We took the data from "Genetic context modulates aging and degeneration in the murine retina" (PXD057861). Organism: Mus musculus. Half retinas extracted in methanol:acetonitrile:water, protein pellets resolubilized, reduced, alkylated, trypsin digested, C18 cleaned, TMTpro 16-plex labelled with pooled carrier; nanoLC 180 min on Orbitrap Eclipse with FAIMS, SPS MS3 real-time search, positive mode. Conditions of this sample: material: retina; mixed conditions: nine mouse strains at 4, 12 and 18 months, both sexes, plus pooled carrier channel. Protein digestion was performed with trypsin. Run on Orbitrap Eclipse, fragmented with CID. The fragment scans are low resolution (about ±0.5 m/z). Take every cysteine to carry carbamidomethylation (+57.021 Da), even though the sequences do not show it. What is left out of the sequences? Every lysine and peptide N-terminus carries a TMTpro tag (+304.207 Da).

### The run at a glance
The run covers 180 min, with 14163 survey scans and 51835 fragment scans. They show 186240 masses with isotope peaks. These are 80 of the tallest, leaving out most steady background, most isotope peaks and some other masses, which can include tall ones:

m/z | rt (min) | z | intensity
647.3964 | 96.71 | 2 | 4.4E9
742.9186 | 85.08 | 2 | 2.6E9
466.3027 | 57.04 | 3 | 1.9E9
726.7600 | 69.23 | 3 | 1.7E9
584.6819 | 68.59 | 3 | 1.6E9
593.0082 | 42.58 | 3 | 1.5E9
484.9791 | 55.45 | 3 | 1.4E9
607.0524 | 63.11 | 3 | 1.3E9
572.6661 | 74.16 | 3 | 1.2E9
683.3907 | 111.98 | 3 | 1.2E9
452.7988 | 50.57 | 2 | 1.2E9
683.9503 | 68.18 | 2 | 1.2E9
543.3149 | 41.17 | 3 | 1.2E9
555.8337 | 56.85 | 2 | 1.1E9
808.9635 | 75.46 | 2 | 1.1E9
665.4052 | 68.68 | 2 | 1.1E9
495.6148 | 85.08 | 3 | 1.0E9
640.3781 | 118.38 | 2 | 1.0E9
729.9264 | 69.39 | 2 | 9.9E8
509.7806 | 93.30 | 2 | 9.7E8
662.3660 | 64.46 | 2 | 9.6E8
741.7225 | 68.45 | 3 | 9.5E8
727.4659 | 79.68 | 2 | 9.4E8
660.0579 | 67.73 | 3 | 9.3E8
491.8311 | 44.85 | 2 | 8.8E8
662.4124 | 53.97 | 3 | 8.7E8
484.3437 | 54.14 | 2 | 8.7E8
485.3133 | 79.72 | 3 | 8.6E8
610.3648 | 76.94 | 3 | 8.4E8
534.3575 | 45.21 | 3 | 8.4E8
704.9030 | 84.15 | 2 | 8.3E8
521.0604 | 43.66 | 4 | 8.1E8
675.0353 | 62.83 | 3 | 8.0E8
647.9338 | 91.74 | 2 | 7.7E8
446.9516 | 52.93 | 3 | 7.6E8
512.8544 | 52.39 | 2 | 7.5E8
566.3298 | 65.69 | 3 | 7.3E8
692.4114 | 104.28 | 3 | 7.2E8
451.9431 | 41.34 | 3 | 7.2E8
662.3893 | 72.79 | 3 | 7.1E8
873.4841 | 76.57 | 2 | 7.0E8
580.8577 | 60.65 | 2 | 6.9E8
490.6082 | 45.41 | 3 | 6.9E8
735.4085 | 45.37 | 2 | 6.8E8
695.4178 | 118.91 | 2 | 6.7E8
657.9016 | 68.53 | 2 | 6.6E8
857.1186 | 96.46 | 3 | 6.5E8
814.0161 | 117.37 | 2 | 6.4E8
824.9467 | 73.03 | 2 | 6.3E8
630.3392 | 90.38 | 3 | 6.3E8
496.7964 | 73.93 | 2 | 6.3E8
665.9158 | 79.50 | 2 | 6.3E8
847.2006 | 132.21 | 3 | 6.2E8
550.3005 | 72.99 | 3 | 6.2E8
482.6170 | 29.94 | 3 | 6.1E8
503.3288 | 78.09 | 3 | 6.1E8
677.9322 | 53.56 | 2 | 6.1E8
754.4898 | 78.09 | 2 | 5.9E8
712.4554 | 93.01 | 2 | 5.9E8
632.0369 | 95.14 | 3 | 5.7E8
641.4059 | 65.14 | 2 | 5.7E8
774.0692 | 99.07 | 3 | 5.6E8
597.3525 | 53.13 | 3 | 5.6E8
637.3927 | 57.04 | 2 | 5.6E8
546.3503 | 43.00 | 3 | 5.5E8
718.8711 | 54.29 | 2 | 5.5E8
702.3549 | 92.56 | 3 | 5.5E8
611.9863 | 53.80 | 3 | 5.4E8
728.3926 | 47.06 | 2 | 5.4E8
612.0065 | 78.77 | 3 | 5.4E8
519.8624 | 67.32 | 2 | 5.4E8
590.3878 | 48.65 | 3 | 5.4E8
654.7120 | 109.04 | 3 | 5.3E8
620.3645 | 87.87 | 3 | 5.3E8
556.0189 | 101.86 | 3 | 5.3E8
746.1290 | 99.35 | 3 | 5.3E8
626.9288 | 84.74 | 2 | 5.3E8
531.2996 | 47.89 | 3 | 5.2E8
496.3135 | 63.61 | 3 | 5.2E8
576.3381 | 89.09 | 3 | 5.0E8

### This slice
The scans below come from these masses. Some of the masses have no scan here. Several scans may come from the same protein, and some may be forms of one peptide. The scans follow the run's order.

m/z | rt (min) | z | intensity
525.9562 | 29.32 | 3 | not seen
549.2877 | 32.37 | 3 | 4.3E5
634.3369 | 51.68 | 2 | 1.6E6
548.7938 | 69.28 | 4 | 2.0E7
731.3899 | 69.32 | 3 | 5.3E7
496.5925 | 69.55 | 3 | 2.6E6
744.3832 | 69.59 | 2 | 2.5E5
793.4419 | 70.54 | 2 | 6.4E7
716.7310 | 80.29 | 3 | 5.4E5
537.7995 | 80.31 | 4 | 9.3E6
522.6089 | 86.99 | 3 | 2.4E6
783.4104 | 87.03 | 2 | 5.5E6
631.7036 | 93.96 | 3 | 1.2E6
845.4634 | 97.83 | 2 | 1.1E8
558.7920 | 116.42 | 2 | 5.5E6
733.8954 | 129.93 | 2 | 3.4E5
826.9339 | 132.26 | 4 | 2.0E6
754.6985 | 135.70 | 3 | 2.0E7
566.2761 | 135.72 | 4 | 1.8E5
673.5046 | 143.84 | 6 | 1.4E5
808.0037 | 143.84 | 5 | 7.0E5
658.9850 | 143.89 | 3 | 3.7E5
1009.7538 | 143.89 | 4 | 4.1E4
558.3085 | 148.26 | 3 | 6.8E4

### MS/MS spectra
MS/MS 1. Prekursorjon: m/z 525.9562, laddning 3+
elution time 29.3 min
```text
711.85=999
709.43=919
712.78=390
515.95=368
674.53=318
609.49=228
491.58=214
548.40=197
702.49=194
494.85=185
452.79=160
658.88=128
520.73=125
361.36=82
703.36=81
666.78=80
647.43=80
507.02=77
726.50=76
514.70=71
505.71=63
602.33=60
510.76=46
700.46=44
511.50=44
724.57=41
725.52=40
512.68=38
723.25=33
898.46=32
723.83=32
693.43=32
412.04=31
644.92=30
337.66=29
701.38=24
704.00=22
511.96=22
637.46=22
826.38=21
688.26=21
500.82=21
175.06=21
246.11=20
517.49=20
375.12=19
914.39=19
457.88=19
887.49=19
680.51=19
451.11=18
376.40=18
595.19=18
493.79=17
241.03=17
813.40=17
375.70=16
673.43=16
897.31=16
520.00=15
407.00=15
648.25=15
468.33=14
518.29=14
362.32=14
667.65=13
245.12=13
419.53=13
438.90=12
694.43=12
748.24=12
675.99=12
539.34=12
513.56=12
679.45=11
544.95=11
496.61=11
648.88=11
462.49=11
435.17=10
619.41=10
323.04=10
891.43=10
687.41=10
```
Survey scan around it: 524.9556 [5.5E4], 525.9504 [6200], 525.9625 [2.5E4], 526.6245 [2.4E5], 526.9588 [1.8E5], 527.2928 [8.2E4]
Fragment annotation: none
Proposed sequence: not identified

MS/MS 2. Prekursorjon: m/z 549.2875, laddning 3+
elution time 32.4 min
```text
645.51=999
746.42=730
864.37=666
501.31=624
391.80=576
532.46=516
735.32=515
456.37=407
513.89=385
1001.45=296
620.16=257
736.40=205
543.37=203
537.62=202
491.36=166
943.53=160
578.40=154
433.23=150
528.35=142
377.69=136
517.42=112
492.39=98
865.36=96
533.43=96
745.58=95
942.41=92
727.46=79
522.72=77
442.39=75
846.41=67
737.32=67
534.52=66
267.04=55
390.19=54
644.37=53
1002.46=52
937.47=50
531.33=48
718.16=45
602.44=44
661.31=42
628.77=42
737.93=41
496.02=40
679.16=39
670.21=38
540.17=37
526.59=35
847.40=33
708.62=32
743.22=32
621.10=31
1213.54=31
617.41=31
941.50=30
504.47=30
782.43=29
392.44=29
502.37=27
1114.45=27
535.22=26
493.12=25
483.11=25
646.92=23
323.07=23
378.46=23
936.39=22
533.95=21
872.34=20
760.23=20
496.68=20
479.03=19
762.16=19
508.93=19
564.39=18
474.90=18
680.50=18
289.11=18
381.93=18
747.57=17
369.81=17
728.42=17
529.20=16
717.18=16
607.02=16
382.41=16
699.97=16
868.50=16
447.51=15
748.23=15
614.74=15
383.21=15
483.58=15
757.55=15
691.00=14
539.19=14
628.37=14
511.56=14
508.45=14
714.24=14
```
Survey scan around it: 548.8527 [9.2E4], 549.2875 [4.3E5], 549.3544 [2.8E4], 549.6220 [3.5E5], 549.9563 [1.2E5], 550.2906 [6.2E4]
Fragment annotation: y3 390.19 | b4++ 391.80 | b1 433.23 | b5++ 456.37 | y4 491.36 | y8++ 501.31 | b6++ 513.89 | b2 532.46 | b2 isotope 533.43 | prec-H2O+++ 543.37 | b7++ 578.40 | a3 617.41 | y5 or b8-H2O++ 620.16 | b3 645.51 | y6 735.32 | b4 782.43 | y7 864.37 | y7 isotope 865.36 | y8 1001.45 | y8 isotope 1002.46 | y9 1114.45 | y10 1213.54
Proposed sequence: QVLHEDETTNR - very strong

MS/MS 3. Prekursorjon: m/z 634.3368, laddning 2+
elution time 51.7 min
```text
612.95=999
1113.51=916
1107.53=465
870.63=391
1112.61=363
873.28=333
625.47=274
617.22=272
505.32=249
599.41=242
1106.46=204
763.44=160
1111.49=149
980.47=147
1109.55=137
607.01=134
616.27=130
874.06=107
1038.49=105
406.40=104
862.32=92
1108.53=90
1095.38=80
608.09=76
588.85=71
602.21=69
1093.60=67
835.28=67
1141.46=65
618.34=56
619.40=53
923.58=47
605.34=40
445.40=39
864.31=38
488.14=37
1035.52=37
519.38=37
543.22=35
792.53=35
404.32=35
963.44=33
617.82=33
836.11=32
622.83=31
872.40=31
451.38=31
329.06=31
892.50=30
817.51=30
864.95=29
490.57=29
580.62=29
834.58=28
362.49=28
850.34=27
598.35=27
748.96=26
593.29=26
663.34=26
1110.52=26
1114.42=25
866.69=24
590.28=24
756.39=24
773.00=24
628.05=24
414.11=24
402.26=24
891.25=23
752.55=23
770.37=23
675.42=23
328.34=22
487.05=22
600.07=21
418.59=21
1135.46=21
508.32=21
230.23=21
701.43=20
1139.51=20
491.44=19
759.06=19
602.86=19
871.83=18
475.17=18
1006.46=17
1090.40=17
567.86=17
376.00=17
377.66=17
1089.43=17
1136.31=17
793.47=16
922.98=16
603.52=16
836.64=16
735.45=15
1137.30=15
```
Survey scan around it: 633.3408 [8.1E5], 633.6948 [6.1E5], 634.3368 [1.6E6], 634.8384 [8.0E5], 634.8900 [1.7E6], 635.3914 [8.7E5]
Fragment annotation: b1 406.40 | y4 505.32 | b2 519.38 | y5-H2O or b3-H2O 616.27 | y5-NH3 617.22 | prec-H2O++ 625.47 | b4 763.44 | y7 862.32 | b5 923.58 | b6 980.47 | b7 1093.60
Proposed sequence: TLDECGLR - very strong

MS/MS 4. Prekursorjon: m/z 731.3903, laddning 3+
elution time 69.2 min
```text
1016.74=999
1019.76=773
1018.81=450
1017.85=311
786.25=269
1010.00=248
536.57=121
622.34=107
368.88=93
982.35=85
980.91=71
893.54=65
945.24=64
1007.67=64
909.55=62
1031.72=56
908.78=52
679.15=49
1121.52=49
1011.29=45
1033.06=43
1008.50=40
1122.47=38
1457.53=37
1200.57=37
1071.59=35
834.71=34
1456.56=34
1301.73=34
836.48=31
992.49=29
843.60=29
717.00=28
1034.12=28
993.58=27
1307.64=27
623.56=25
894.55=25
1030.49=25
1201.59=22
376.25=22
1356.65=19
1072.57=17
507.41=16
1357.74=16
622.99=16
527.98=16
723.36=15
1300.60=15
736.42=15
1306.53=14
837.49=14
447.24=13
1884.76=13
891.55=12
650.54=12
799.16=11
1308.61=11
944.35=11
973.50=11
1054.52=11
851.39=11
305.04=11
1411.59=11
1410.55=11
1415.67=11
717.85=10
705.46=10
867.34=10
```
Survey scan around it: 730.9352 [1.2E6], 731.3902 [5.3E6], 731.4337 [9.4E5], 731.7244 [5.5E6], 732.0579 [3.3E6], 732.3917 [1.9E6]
Fragment annotation: y3++ 368.88 | b1 376.25 | y6++ 536.57 | b3 622.34 | y9++ 679.15 | y11++ 786.25 | b5 836.48 | b5 isotope 837.49 | y12++ 843.60 | b6 893.54 | b6 isotope 894.55 | b12++ 945.24 | b7 992.49 | b13++ 1010.00 | y6 1071.59 | y6 isotope 1072.57 | b8 1121.52 | b8 isotope 1122.47 | y7 1200.57 | y7 isotope 1201.59 | b11 1456.56 | b11 isotope 1457.53
Proposed sequence: AMDTLGVEYGDKER - very strong

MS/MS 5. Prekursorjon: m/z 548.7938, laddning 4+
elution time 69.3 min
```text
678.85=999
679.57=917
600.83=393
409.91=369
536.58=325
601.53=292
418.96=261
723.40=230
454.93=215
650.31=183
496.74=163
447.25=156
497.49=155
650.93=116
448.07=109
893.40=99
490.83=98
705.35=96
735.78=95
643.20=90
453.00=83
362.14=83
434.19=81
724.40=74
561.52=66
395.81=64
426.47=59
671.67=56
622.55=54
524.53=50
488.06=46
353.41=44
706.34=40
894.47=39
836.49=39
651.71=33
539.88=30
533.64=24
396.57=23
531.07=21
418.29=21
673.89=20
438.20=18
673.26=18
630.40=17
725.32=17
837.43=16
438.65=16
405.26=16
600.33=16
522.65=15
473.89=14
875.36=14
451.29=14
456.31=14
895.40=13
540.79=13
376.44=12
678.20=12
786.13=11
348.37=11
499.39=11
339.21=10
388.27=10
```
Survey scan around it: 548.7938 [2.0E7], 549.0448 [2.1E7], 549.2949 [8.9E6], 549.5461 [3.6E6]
The same neutral mass as scan 4, at another charge and at about the same time. Shared peaks include scan 4's b5, b6, y6++ and y9++.
Fragment annotation: b5++ 418.96 | y4++ 426.47 | y8+++ 434.19 | y9+++ 453.00 | y5++ 454.93 | y10+++ 490.83 | b7++ 496.74 | y6++ 536.58 | b8++ 561.52 | y7++ 600.83 | b9++ 643.20 | y8++ 650.31 | y9++ 678.85 | b4-H2O 705.35 | b4-H2O isotope 706.34 | b4 723.40 | b4 isotope 724.40 | y10++ 735.78 | b5 836.49 | b5 isotope 837.43 | b6 893.40 | b6 isotope 894.47
Proposed sequence: AMDTLGVEYGDKER - very strong

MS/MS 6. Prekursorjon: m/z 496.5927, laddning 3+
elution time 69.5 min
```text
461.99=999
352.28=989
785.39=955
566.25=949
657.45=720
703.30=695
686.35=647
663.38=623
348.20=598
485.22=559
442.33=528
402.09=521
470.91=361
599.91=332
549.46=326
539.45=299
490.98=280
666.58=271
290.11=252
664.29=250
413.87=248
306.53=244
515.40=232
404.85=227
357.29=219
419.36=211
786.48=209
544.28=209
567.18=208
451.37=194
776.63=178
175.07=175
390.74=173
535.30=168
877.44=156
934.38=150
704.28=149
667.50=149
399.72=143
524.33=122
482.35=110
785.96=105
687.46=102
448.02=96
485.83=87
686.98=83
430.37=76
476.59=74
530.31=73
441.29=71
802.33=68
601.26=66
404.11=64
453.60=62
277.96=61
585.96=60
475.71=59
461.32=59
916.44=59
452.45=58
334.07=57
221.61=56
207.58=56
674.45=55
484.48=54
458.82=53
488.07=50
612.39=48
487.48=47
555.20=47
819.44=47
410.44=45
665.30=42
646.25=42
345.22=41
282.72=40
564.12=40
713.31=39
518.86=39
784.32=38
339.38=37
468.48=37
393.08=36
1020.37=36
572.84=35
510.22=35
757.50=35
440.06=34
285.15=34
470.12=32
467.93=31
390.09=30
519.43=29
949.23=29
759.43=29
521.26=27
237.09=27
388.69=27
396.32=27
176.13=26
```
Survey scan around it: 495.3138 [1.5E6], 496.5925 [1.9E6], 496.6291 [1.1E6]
Fragment annotation: y1 175.07 | y2 290.11 | y5++ 352.28 | y6++ or y3-NH3 402.09 | b5++ 461.99 | b2-H2O 521.26 | b6++ 535.30 | y4 566.25 | y4 isotope 567.18 | b7++ 599.91 | b8++ 657.45 | b3 686.35 | y5 703.30 | y5 isotope 704.28 | b4 785.39 | y6 802.33 | y8 1020.37
Proposed sequence: YAFVHFEDR - very strong

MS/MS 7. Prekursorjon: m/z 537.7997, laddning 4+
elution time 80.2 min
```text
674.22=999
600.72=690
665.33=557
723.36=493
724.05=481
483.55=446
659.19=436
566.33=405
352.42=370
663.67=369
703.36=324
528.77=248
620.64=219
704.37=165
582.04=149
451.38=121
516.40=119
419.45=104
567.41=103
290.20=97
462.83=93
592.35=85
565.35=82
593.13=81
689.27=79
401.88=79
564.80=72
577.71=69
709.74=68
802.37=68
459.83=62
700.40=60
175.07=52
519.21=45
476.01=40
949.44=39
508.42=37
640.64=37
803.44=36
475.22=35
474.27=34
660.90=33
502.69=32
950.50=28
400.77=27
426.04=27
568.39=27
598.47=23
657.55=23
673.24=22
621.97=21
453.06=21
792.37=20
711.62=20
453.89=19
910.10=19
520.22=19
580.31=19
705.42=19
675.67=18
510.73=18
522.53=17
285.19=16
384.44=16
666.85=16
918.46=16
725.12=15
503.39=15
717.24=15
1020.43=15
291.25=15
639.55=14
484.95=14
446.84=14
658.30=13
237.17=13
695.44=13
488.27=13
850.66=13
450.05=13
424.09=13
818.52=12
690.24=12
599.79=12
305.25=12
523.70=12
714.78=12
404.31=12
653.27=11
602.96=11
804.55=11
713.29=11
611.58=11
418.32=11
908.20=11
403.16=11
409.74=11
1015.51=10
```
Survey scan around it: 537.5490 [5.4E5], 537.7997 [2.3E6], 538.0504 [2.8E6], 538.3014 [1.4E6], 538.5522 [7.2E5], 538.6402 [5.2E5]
Compared with scan 6, the neutral mass is about 660.41 Da heavier. Shared peaks include scan 6's y1, y2, y4, y5, y5++ and y6.
Fragment annotation: y1 175.07 | y2 290.20 | y5++ 352.42 | y6++ 401.88 | y3 419.45 | b2++ 426.04 | y7++ 475.22 | b3++ 483.55 | b8+++ 528.77 | y4 566.33 | y4 isotope 567.41 | y9++ 592.35 | b5++ 600.72 | b10+++ 620.64 | b11+++ 659.19 | b6++ 674.22 | y5 703.36 | y5 isotope 704.37 | b7++ 723.36 | y6 802.37 | y6 isotope 803.44 | y7 949.44 | y7 isotope 950.50
Proposed sequence: LKDYAFVHFEDR - very strong

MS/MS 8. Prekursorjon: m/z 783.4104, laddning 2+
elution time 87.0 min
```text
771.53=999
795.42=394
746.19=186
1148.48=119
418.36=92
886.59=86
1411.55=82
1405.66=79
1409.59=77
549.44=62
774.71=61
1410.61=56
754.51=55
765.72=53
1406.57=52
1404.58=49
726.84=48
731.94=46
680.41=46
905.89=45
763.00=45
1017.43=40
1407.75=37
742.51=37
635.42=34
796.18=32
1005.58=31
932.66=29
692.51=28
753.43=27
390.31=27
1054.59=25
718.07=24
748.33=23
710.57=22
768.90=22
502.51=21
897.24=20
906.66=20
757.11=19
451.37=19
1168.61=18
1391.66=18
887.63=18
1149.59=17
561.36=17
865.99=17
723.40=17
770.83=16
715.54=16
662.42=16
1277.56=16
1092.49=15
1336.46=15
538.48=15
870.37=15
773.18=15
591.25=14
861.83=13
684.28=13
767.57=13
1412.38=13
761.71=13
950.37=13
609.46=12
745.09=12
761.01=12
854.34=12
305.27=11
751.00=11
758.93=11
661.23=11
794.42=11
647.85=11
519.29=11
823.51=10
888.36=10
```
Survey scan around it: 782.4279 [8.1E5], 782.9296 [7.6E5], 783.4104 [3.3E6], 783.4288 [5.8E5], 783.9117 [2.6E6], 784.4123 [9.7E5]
Fragment annotation: a1 390.31 | b1 418.36 | b2 549.44 | b3 680.41 | y7-H2O 753.43 | y7-NH3 754.51 | y7 771.53 | b4 795.42 | y8 886.59 | y8 isotope 887.63 | b6 1005.58 | y9 1017.43 | y10 1148.48
Proposed sequence: LMMDPLSGQNR - very strong

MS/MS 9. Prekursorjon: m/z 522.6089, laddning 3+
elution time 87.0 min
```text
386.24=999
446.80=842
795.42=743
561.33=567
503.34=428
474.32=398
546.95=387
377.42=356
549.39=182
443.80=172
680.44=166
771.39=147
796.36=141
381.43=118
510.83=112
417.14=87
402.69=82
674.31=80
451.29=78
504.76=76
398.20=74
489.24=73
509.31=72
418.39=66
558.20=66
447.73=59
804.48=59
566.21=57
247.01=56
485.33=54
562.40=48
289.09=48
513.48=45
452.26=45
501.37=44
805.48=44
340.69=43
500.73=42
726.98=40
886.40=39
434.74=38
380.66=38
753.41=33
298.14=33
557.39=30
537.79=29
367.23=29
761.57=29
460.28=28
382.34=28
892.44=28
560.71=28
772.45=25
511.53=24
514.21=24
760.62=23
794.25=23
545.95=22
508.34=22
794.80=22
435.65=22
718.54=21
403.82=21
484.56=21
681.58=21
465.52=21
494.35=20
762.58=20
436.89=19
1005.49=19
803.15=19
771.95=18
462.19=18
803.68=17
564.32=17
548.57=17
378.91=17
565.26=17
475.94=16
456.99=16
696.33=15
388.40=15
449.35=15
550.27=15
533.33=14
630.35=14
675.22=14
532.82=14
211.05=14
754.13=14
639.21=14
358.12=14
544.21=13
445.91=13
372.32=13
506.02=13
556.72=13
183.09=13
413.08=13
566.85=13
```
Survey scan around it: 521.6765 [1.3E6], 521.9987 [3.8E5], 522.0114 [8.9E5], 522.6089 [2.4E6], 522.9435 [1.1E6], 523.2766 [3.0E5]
Same neutral mass as scan 8, in a different charge state and at about the same time. Shared peaks include that scan's b1, b2, b3, b4, y7 and y8.
Fragment annotation: y7-H2O++ 377.42 | y7++ 386.24 | y3 417.14 | b1 418.39 | y8++ 443.80 | b5++ 446.80 | y4 474.32 | b6++ 503.34 | y9++ 509.31 | b7++ 546.95 | b2 549.39 | b2 isotope 550.27 | y5 561.33 | y5 isotope 562.40 | y6 674.31 | y6 isotope 675.22 | b3 680.44 | b3 isotope 681.58 | y7 771.39 | b4 795.42 | b4 isotope 796.36 | y8 886.40 | b5 892.44
Proposed sequence: LMMDPLSGQNR - very strong

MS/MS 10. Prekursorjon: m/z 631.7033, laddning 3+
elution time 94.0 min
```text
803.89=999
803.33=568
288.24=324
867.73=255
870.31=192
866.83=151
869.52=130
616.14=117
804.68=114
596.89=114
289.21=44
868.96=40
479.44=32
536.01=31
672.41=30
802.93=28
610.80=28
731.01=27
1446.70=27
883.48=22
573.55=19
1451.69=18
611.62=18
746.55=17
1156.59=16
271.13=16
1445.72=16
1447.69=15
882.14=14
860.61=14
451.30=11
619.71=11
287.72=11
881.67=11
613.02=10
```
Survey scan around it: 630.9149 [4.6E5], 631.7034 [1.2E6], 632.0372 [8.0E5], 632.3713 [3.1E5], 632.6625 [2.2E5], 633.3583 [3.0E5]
Fragment annotation: y2 288.24 | b3++ 479.44 | b4++ 536.01 | b5++ 616.14 | b6++ 672.41 | b8++ 803.89 | y9 1156.59
Proposed sequence: KGYICIFDIR - very strong

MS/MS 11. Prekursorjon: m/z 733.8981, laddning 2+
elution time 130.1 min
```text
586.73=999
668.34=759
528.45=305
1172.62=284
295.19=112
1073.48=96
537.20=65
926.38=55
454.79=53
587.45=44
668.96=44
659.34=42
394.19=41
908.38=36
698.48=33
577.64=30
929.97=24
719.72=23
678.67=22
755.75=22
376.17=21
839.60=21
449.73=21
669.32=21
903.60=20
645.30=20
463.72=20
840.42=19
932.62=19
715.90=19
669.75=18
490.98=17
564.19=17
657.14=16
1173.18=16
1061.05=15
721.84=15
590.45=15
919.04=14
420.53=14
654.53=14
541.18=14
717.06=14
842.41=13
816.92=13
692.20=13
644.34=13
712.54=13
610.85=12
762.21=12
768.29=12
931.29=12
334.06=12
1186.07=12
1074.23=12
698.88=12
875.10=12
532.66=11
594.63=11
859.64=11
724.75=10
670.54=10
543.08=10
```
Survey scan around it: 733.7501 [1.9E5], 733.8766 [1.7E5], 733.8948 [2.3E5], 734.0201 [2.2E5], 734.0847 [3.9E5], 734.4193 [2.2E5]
Fragment annotation: y2 295.19 | y3 394.19 | b5 839.60 | y7 903.60 | b6-H2O 908.38 | b6 926.38 | b7 1073.48 | b8 1172.62
Proposed sequence: ASTQFSFVYL - very strong

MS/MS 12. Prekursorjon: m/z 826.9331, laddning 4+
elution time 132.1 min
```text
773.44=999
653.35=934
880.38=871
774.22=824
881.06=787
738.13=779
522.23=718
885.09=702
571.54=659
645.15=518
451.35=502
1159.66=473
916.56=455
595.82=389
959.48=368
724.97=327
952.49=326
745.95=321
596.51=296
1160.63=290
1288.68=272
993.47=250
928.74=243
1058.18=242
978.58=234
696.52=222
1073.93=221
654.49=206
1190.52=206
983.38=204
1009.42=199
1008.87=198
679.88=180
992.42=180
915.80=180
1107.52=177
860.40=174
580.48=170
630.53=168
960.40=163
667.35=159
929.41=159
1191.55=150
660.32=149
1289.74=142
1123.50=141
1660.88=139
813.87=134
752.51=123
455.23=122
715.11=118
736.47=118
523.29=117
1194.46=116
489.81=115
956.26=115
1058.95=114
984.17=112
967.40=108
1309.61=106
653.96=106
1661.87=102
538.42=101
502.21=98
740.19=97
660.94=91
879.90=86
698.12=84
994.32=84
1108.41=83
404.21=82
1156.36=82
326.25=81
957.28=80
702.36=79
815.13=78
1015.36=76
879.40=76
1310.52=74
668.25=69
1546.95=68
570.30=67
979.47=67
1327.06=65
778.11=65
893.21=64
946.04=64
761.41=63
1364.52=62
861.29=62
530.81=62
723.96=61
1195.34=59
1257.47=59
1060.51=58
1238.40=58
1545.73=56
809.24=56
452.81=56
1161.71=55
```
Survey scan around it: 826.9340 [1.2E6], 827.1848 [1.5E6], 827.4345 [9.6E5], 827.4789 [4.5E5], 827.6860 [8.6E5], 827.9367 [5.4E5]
Fragment annotation: b1 404.21 | y1 451.35 | y6++ 489.81 | y2 522.23 | y2 isotope 523.29 | b7++ 530.81 | y8++ 595.82 | y3 653.35 | y9++ 660.32 | y10++ 724.97 | y4 752.51 | b4 761.41 | b11++ 773.44 | b5 860.40 | b5 isotope 861.29 | b13++ 879.40 | y13++ 880.38 | y14++ 915.80 | b14++ 929.41 | b6 959.48 | b6 isotope 960.40 | y6 978.58 | y6 isotope 979.47 | b15++ 993.47 | y15++ 1009.42 | b16++ 1058.18 | b7 1060.51 | y16++ 1073.93 | y17++ 1123.50 | b8 1159.66 | b8 isotope 1160.63 | y8 1190.52 | y8 isotope 1191.55 | b9 1288.68 | b9 isotope 1289.74 | b11 1545.73 | b12 1660.88 | b12 isotope 1661.87
Proposed sequence: VWGNVVTVEWADPVEEPDPEVMAK - very strong

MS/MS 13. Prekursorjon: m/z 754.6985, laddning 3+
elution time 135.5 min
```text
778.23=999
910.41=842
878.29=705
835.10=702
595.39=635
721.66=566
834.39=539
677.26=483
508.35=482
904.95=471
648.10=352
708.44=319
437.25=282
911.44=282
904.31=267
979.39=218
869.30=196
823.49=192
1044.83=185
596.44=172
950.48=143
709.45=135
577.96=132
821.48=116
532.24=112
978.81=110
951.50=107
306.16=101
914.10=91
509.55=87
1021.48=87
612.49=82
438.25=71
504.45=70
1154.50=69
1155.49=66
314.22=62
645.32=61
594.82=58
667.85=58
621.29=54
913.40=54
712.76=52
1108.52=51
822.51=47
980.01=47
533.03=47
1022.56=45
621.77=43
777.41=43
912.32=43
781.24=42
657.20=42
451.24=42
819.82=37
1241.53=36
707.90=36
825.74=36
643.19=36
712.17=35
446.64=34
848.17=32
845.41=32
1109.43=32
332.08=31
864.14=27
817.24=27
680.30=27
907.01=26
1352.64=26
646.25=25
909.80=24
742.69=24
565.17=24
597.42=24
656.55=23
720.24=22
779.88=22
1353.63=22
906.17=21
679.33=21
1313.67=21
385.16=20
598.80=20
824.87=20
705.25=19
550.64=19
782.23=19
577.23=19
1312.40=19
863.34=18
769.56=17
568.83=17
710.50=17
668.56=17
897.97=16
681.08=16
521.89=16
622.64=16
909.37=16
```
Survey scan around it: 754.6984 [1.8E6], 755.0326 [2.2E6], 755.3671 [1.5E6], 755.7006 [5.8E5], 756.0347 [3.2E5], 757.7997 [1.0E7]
Fragment annotation: y2 306.16 | y3 437.25 | y3 isotope 438.25 | y4 508.35 | y4 isotope 509.55 | b7++ 577.96 | y5 595.39 | y5 isotope 596.44 | b8-H2O++ 612.49 | b8++ 621.29 | b9-H2O++ 648.10 | y12++ 677.26 | b3 680.30 | y6 708.44 | y6 isotope 709.45 | b10++ 721.66 | b11++ 778.23 | y7 821.48 | y7 isotope 822.51 | b12++ 834.39 | b13++ 878.29 | b5 910.41 | b5 isotope 911.44 | y16++ 914.10 | y8 950.48 | y8 isotope 951.50 | b15++ 978.81 | y9 1021.48 | y9 isotope 1022.56 | b16++ 1044.83 | y10 1108.52 | y10 isotope 1109.43 | b7 1154.50 | b8 1241.53 | y12 1352.64 | y12 isotope 1353.63
Proposed sequence: MEDTEPFSAELLSAMMR - very strong

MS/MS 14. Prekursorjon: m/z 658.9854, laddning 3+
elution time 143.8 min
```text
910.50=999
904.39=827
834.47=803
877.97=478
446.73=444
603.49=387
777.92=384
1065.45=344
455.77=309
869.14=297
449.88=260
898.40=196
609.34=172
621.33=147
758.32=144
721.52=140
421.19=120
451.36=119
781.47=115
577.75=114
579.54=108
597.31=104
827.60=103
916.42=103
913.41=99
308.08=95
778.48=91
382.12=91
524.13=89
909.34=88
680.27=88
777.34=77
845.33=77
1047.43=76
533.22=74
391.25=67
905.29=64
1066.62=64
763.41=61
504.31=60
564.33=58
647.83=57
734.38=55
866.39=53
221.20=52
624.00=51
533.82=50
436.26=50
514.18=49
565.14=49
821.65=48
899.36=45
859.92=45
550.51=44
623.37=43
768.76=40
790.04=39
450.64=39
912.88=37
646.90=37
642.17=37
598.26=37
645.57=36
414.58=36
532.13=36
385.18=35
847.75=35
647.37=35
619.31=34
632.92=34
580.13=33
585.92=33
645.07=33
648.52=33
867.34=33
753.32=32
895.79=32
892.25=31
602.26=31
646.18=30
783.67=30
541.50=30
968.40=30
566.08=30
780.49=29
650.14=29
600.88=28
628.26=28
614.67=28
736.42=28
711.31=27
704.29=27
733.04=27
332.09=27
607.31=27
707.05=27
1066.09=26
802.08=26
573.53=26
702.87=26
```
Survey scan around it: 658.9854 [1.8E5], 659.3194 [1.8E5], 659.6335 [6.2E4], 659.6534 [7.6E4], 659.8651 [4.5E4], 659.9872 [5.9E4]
Against scan 13, the neutral mass is about 287.14 Da lighter. Shared peaks include that scan's b3, b5, b7++, b8++, b10++, b11++, b12++ and b13++. Shifted by that mass: scan 13's y4 to 221.20 (y2 here), y5 to 308.08 (y3 here), y6 to 421.19 (y4 here), y9 to 734.38 (y7 here), y12 to 1065.45 (y10 here).
Fragment annotation: y2 221.20 | y3 308.08 | y4 421.19 | b1 436.26 | b5++ 455.77 | b7++ 577.75 | b8++ 621.33 | b3 680.27 | b10++ 721.52 | y7 734.38 | b11++ 777.92 | b4 781.47 | b12++ 834.47 | b13-H2O++ 869.14 | b13++ 877.97 | b14-H2O++ 904.39 | b5 910.50 | b14++ 913.41 | y10 1065.45
Proposed sequence: MEDTEPFSAELLSAM - very strong

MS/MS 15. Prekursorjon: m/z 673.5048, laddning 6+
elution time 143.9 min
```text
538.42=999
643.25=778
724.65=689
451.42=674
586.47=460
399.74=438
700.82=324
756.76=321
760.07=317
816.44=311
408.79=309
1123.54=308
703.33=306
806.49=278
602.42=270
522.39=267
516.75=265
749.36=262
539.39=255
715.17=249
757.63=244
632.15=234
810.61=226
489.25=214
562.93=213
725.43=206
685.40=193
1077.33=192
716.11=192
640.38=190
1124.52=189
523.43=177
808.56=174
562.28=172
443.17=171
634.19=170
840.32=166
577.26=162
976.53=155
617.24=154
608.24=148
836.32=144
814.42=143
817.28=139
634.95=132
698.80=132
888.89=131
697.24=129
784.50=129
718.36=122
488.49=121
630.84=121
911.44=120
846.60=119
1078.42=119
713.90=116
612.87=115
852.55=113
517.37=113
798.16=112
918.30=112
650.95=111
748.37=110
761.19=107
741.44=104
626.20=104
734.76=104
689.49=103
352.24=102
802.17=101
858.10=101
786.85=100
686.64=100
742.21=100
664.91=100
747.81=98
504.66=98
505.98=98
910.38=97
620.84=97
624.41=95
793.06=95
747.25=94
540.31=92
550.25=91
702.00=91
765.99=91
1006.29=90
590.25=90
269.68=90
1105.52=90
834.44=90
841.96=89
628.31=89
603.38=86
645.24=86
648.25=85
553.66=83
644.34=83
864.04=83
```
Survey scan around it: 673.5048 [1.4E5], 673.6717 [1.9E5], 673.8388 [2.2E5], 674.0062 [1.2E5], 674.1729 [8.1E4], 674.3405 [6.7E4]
Fragment annotation: y1 451.42 | b2 489.25 | y2 538.42 | y2 isotope 539.39 | y7++ 586.47 | b3 602.42 | b3 isotope 603.38 | b4-H2O 685.40 | b4 703.33 | y9++ 724.65 | y10++ 760.07 | y4 814.42 | b5 816.44 | b5 isotope 817.28 | b6 976.53 | b7-H2O 1105.52 | b7 1123.54 | b7 isotope 1124.52
Proposed sequence: SPLTICFPEYPGSNTYEDAAAYIQTQFESK - very strong

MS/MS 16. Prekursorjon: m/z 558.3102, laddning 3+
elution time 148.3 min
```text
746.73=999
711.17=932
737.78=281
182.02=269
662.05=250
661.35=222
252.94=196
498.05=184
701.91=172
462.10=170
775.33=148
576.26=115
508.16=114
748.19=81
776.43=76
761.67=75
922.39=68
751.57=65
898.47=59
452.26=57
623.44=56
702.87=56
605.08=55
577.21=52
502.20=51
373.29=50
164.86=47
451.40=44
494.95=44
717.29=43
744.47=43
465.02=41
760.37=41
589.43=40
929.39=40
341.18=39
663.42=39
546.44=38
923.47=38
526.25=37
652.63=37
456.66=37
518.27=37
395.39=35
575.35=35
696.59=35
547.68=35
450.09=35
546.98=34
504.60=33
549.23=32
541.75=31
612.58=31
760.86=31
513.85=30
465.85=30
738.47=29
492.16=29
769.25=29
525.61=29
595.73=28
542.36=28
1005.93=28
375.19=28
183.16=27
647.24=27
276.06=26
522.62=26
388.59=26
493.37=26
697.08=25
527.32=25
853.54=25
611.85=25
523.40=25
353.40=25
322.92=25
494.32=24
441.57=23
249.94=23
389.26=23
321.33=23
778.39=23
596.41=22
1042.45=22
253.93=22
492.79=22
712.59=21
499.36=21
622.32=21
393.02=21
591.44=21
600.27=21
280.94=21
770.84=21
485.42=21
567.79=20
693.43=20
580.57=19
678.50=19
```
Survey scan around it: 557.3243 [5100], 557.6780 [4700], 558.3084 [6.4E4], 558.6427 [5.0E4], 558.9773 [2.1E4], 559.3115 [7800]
Fragment annotation: y1 182.02 | y2 252.94 | b7++ 576.26 | b9++ 661.35 | b10-H2O++ 701.91 | b10++ 711.17 | b11-H2O++ or b11-NH3++ 737.78 | b11++ 746.73 | b4 775.33 | b4 isotope 776.43 | y8 898.47 | b5 922.39 | b5 isotope 923.47
Proposed sequence: LDEIFQTGLVAY - strong

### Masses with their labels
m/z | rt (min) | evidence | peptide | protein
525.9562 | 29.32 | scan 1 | unlabelled | -
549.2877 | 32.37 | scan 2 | QVLHEDETTNR | Gnao1
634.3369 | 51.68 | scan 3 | TLDECGLR | Dmxl2
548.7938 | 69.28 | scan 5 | AMDTLGVEYGDKER | Gnao1
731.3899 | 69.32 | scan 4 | AMDTLGVEYGDKER | Gnao1
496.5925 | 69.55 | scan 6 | YAFVHFEDR | Hnrnpr
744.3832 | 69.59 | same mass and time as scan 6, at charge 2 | YAFVHFEDR | Hnrnpr
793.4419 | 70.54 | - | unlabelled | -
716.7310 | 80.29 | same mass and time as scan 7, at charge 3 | LKDYAFVHFEDR | Hnrnpr
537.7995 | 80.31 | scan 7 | LKDYAFVHFEDR | Hnrnpr
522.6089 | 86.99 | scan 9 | LMMDPLSGQNR | Hnrnpr
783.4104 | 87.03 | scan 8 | LMMDPLSGQNR | Hnrnpr
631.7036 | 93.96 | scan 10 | KGYICIFDIR | Dmxl2
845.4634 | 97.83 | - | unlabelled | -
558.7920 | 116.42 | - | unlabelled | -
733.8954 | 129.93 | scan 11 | ASTQFSFVYL | Dmxl2
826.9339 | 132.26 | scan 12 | VWGNVVTVEWADPVEEPDPEVMAK | Hnrnpr
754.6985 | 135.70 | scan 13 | MEDTEPFSAELLSAMMR | Gnao1
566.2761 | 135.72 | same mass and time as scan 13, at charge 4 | MEDTEPFSAELLSAMMR | Gnao1
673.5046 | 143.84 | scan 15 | SPLTICFPEYPGSNTYEDAAAYIQTQFESK | Gnao1
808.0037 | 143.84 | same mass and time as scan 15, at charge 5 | SPLTICFPEYPGSNTYEDAAAYIQTQFESK | Gnao1
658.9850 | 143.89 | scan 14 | MEDTEPFSAELLSAM | Gnao1
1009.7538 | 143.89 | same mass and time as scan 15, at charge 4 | SPLTICFPEYPGSNTYEDAAAYIQTQFESK | Gnao1
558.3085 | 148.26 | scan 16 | LDEIFQTGLVAY | Hnrnpr

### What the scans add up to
- Scans 2, 4, 5, 13, 14 and 15: 5 peptides of Guanine nucleotide-binding protein G(o) subunit alpha (Gnao1, P18872). These scans cover residues 87-100, 114-130, 233-243 and 282-311 of its 354 residues.
- Scans 3, 10 and 11: 3 peptides of DmX-like protein 2 (Dmxl2, Q8BPN8). These scans cover residues 220-229, 1560-1567 and 2917-2926 of its 3032 residues.
- Scans 6, 7, 8, 9, 12 and 16: 5 peptides of Heterogeneous nuclear ribonucleoprotein Q (Hnrnpr, Q8VHM5). These scans cover residues 46-57, 196-206, 316-339 and 373-384 of its 632 residues.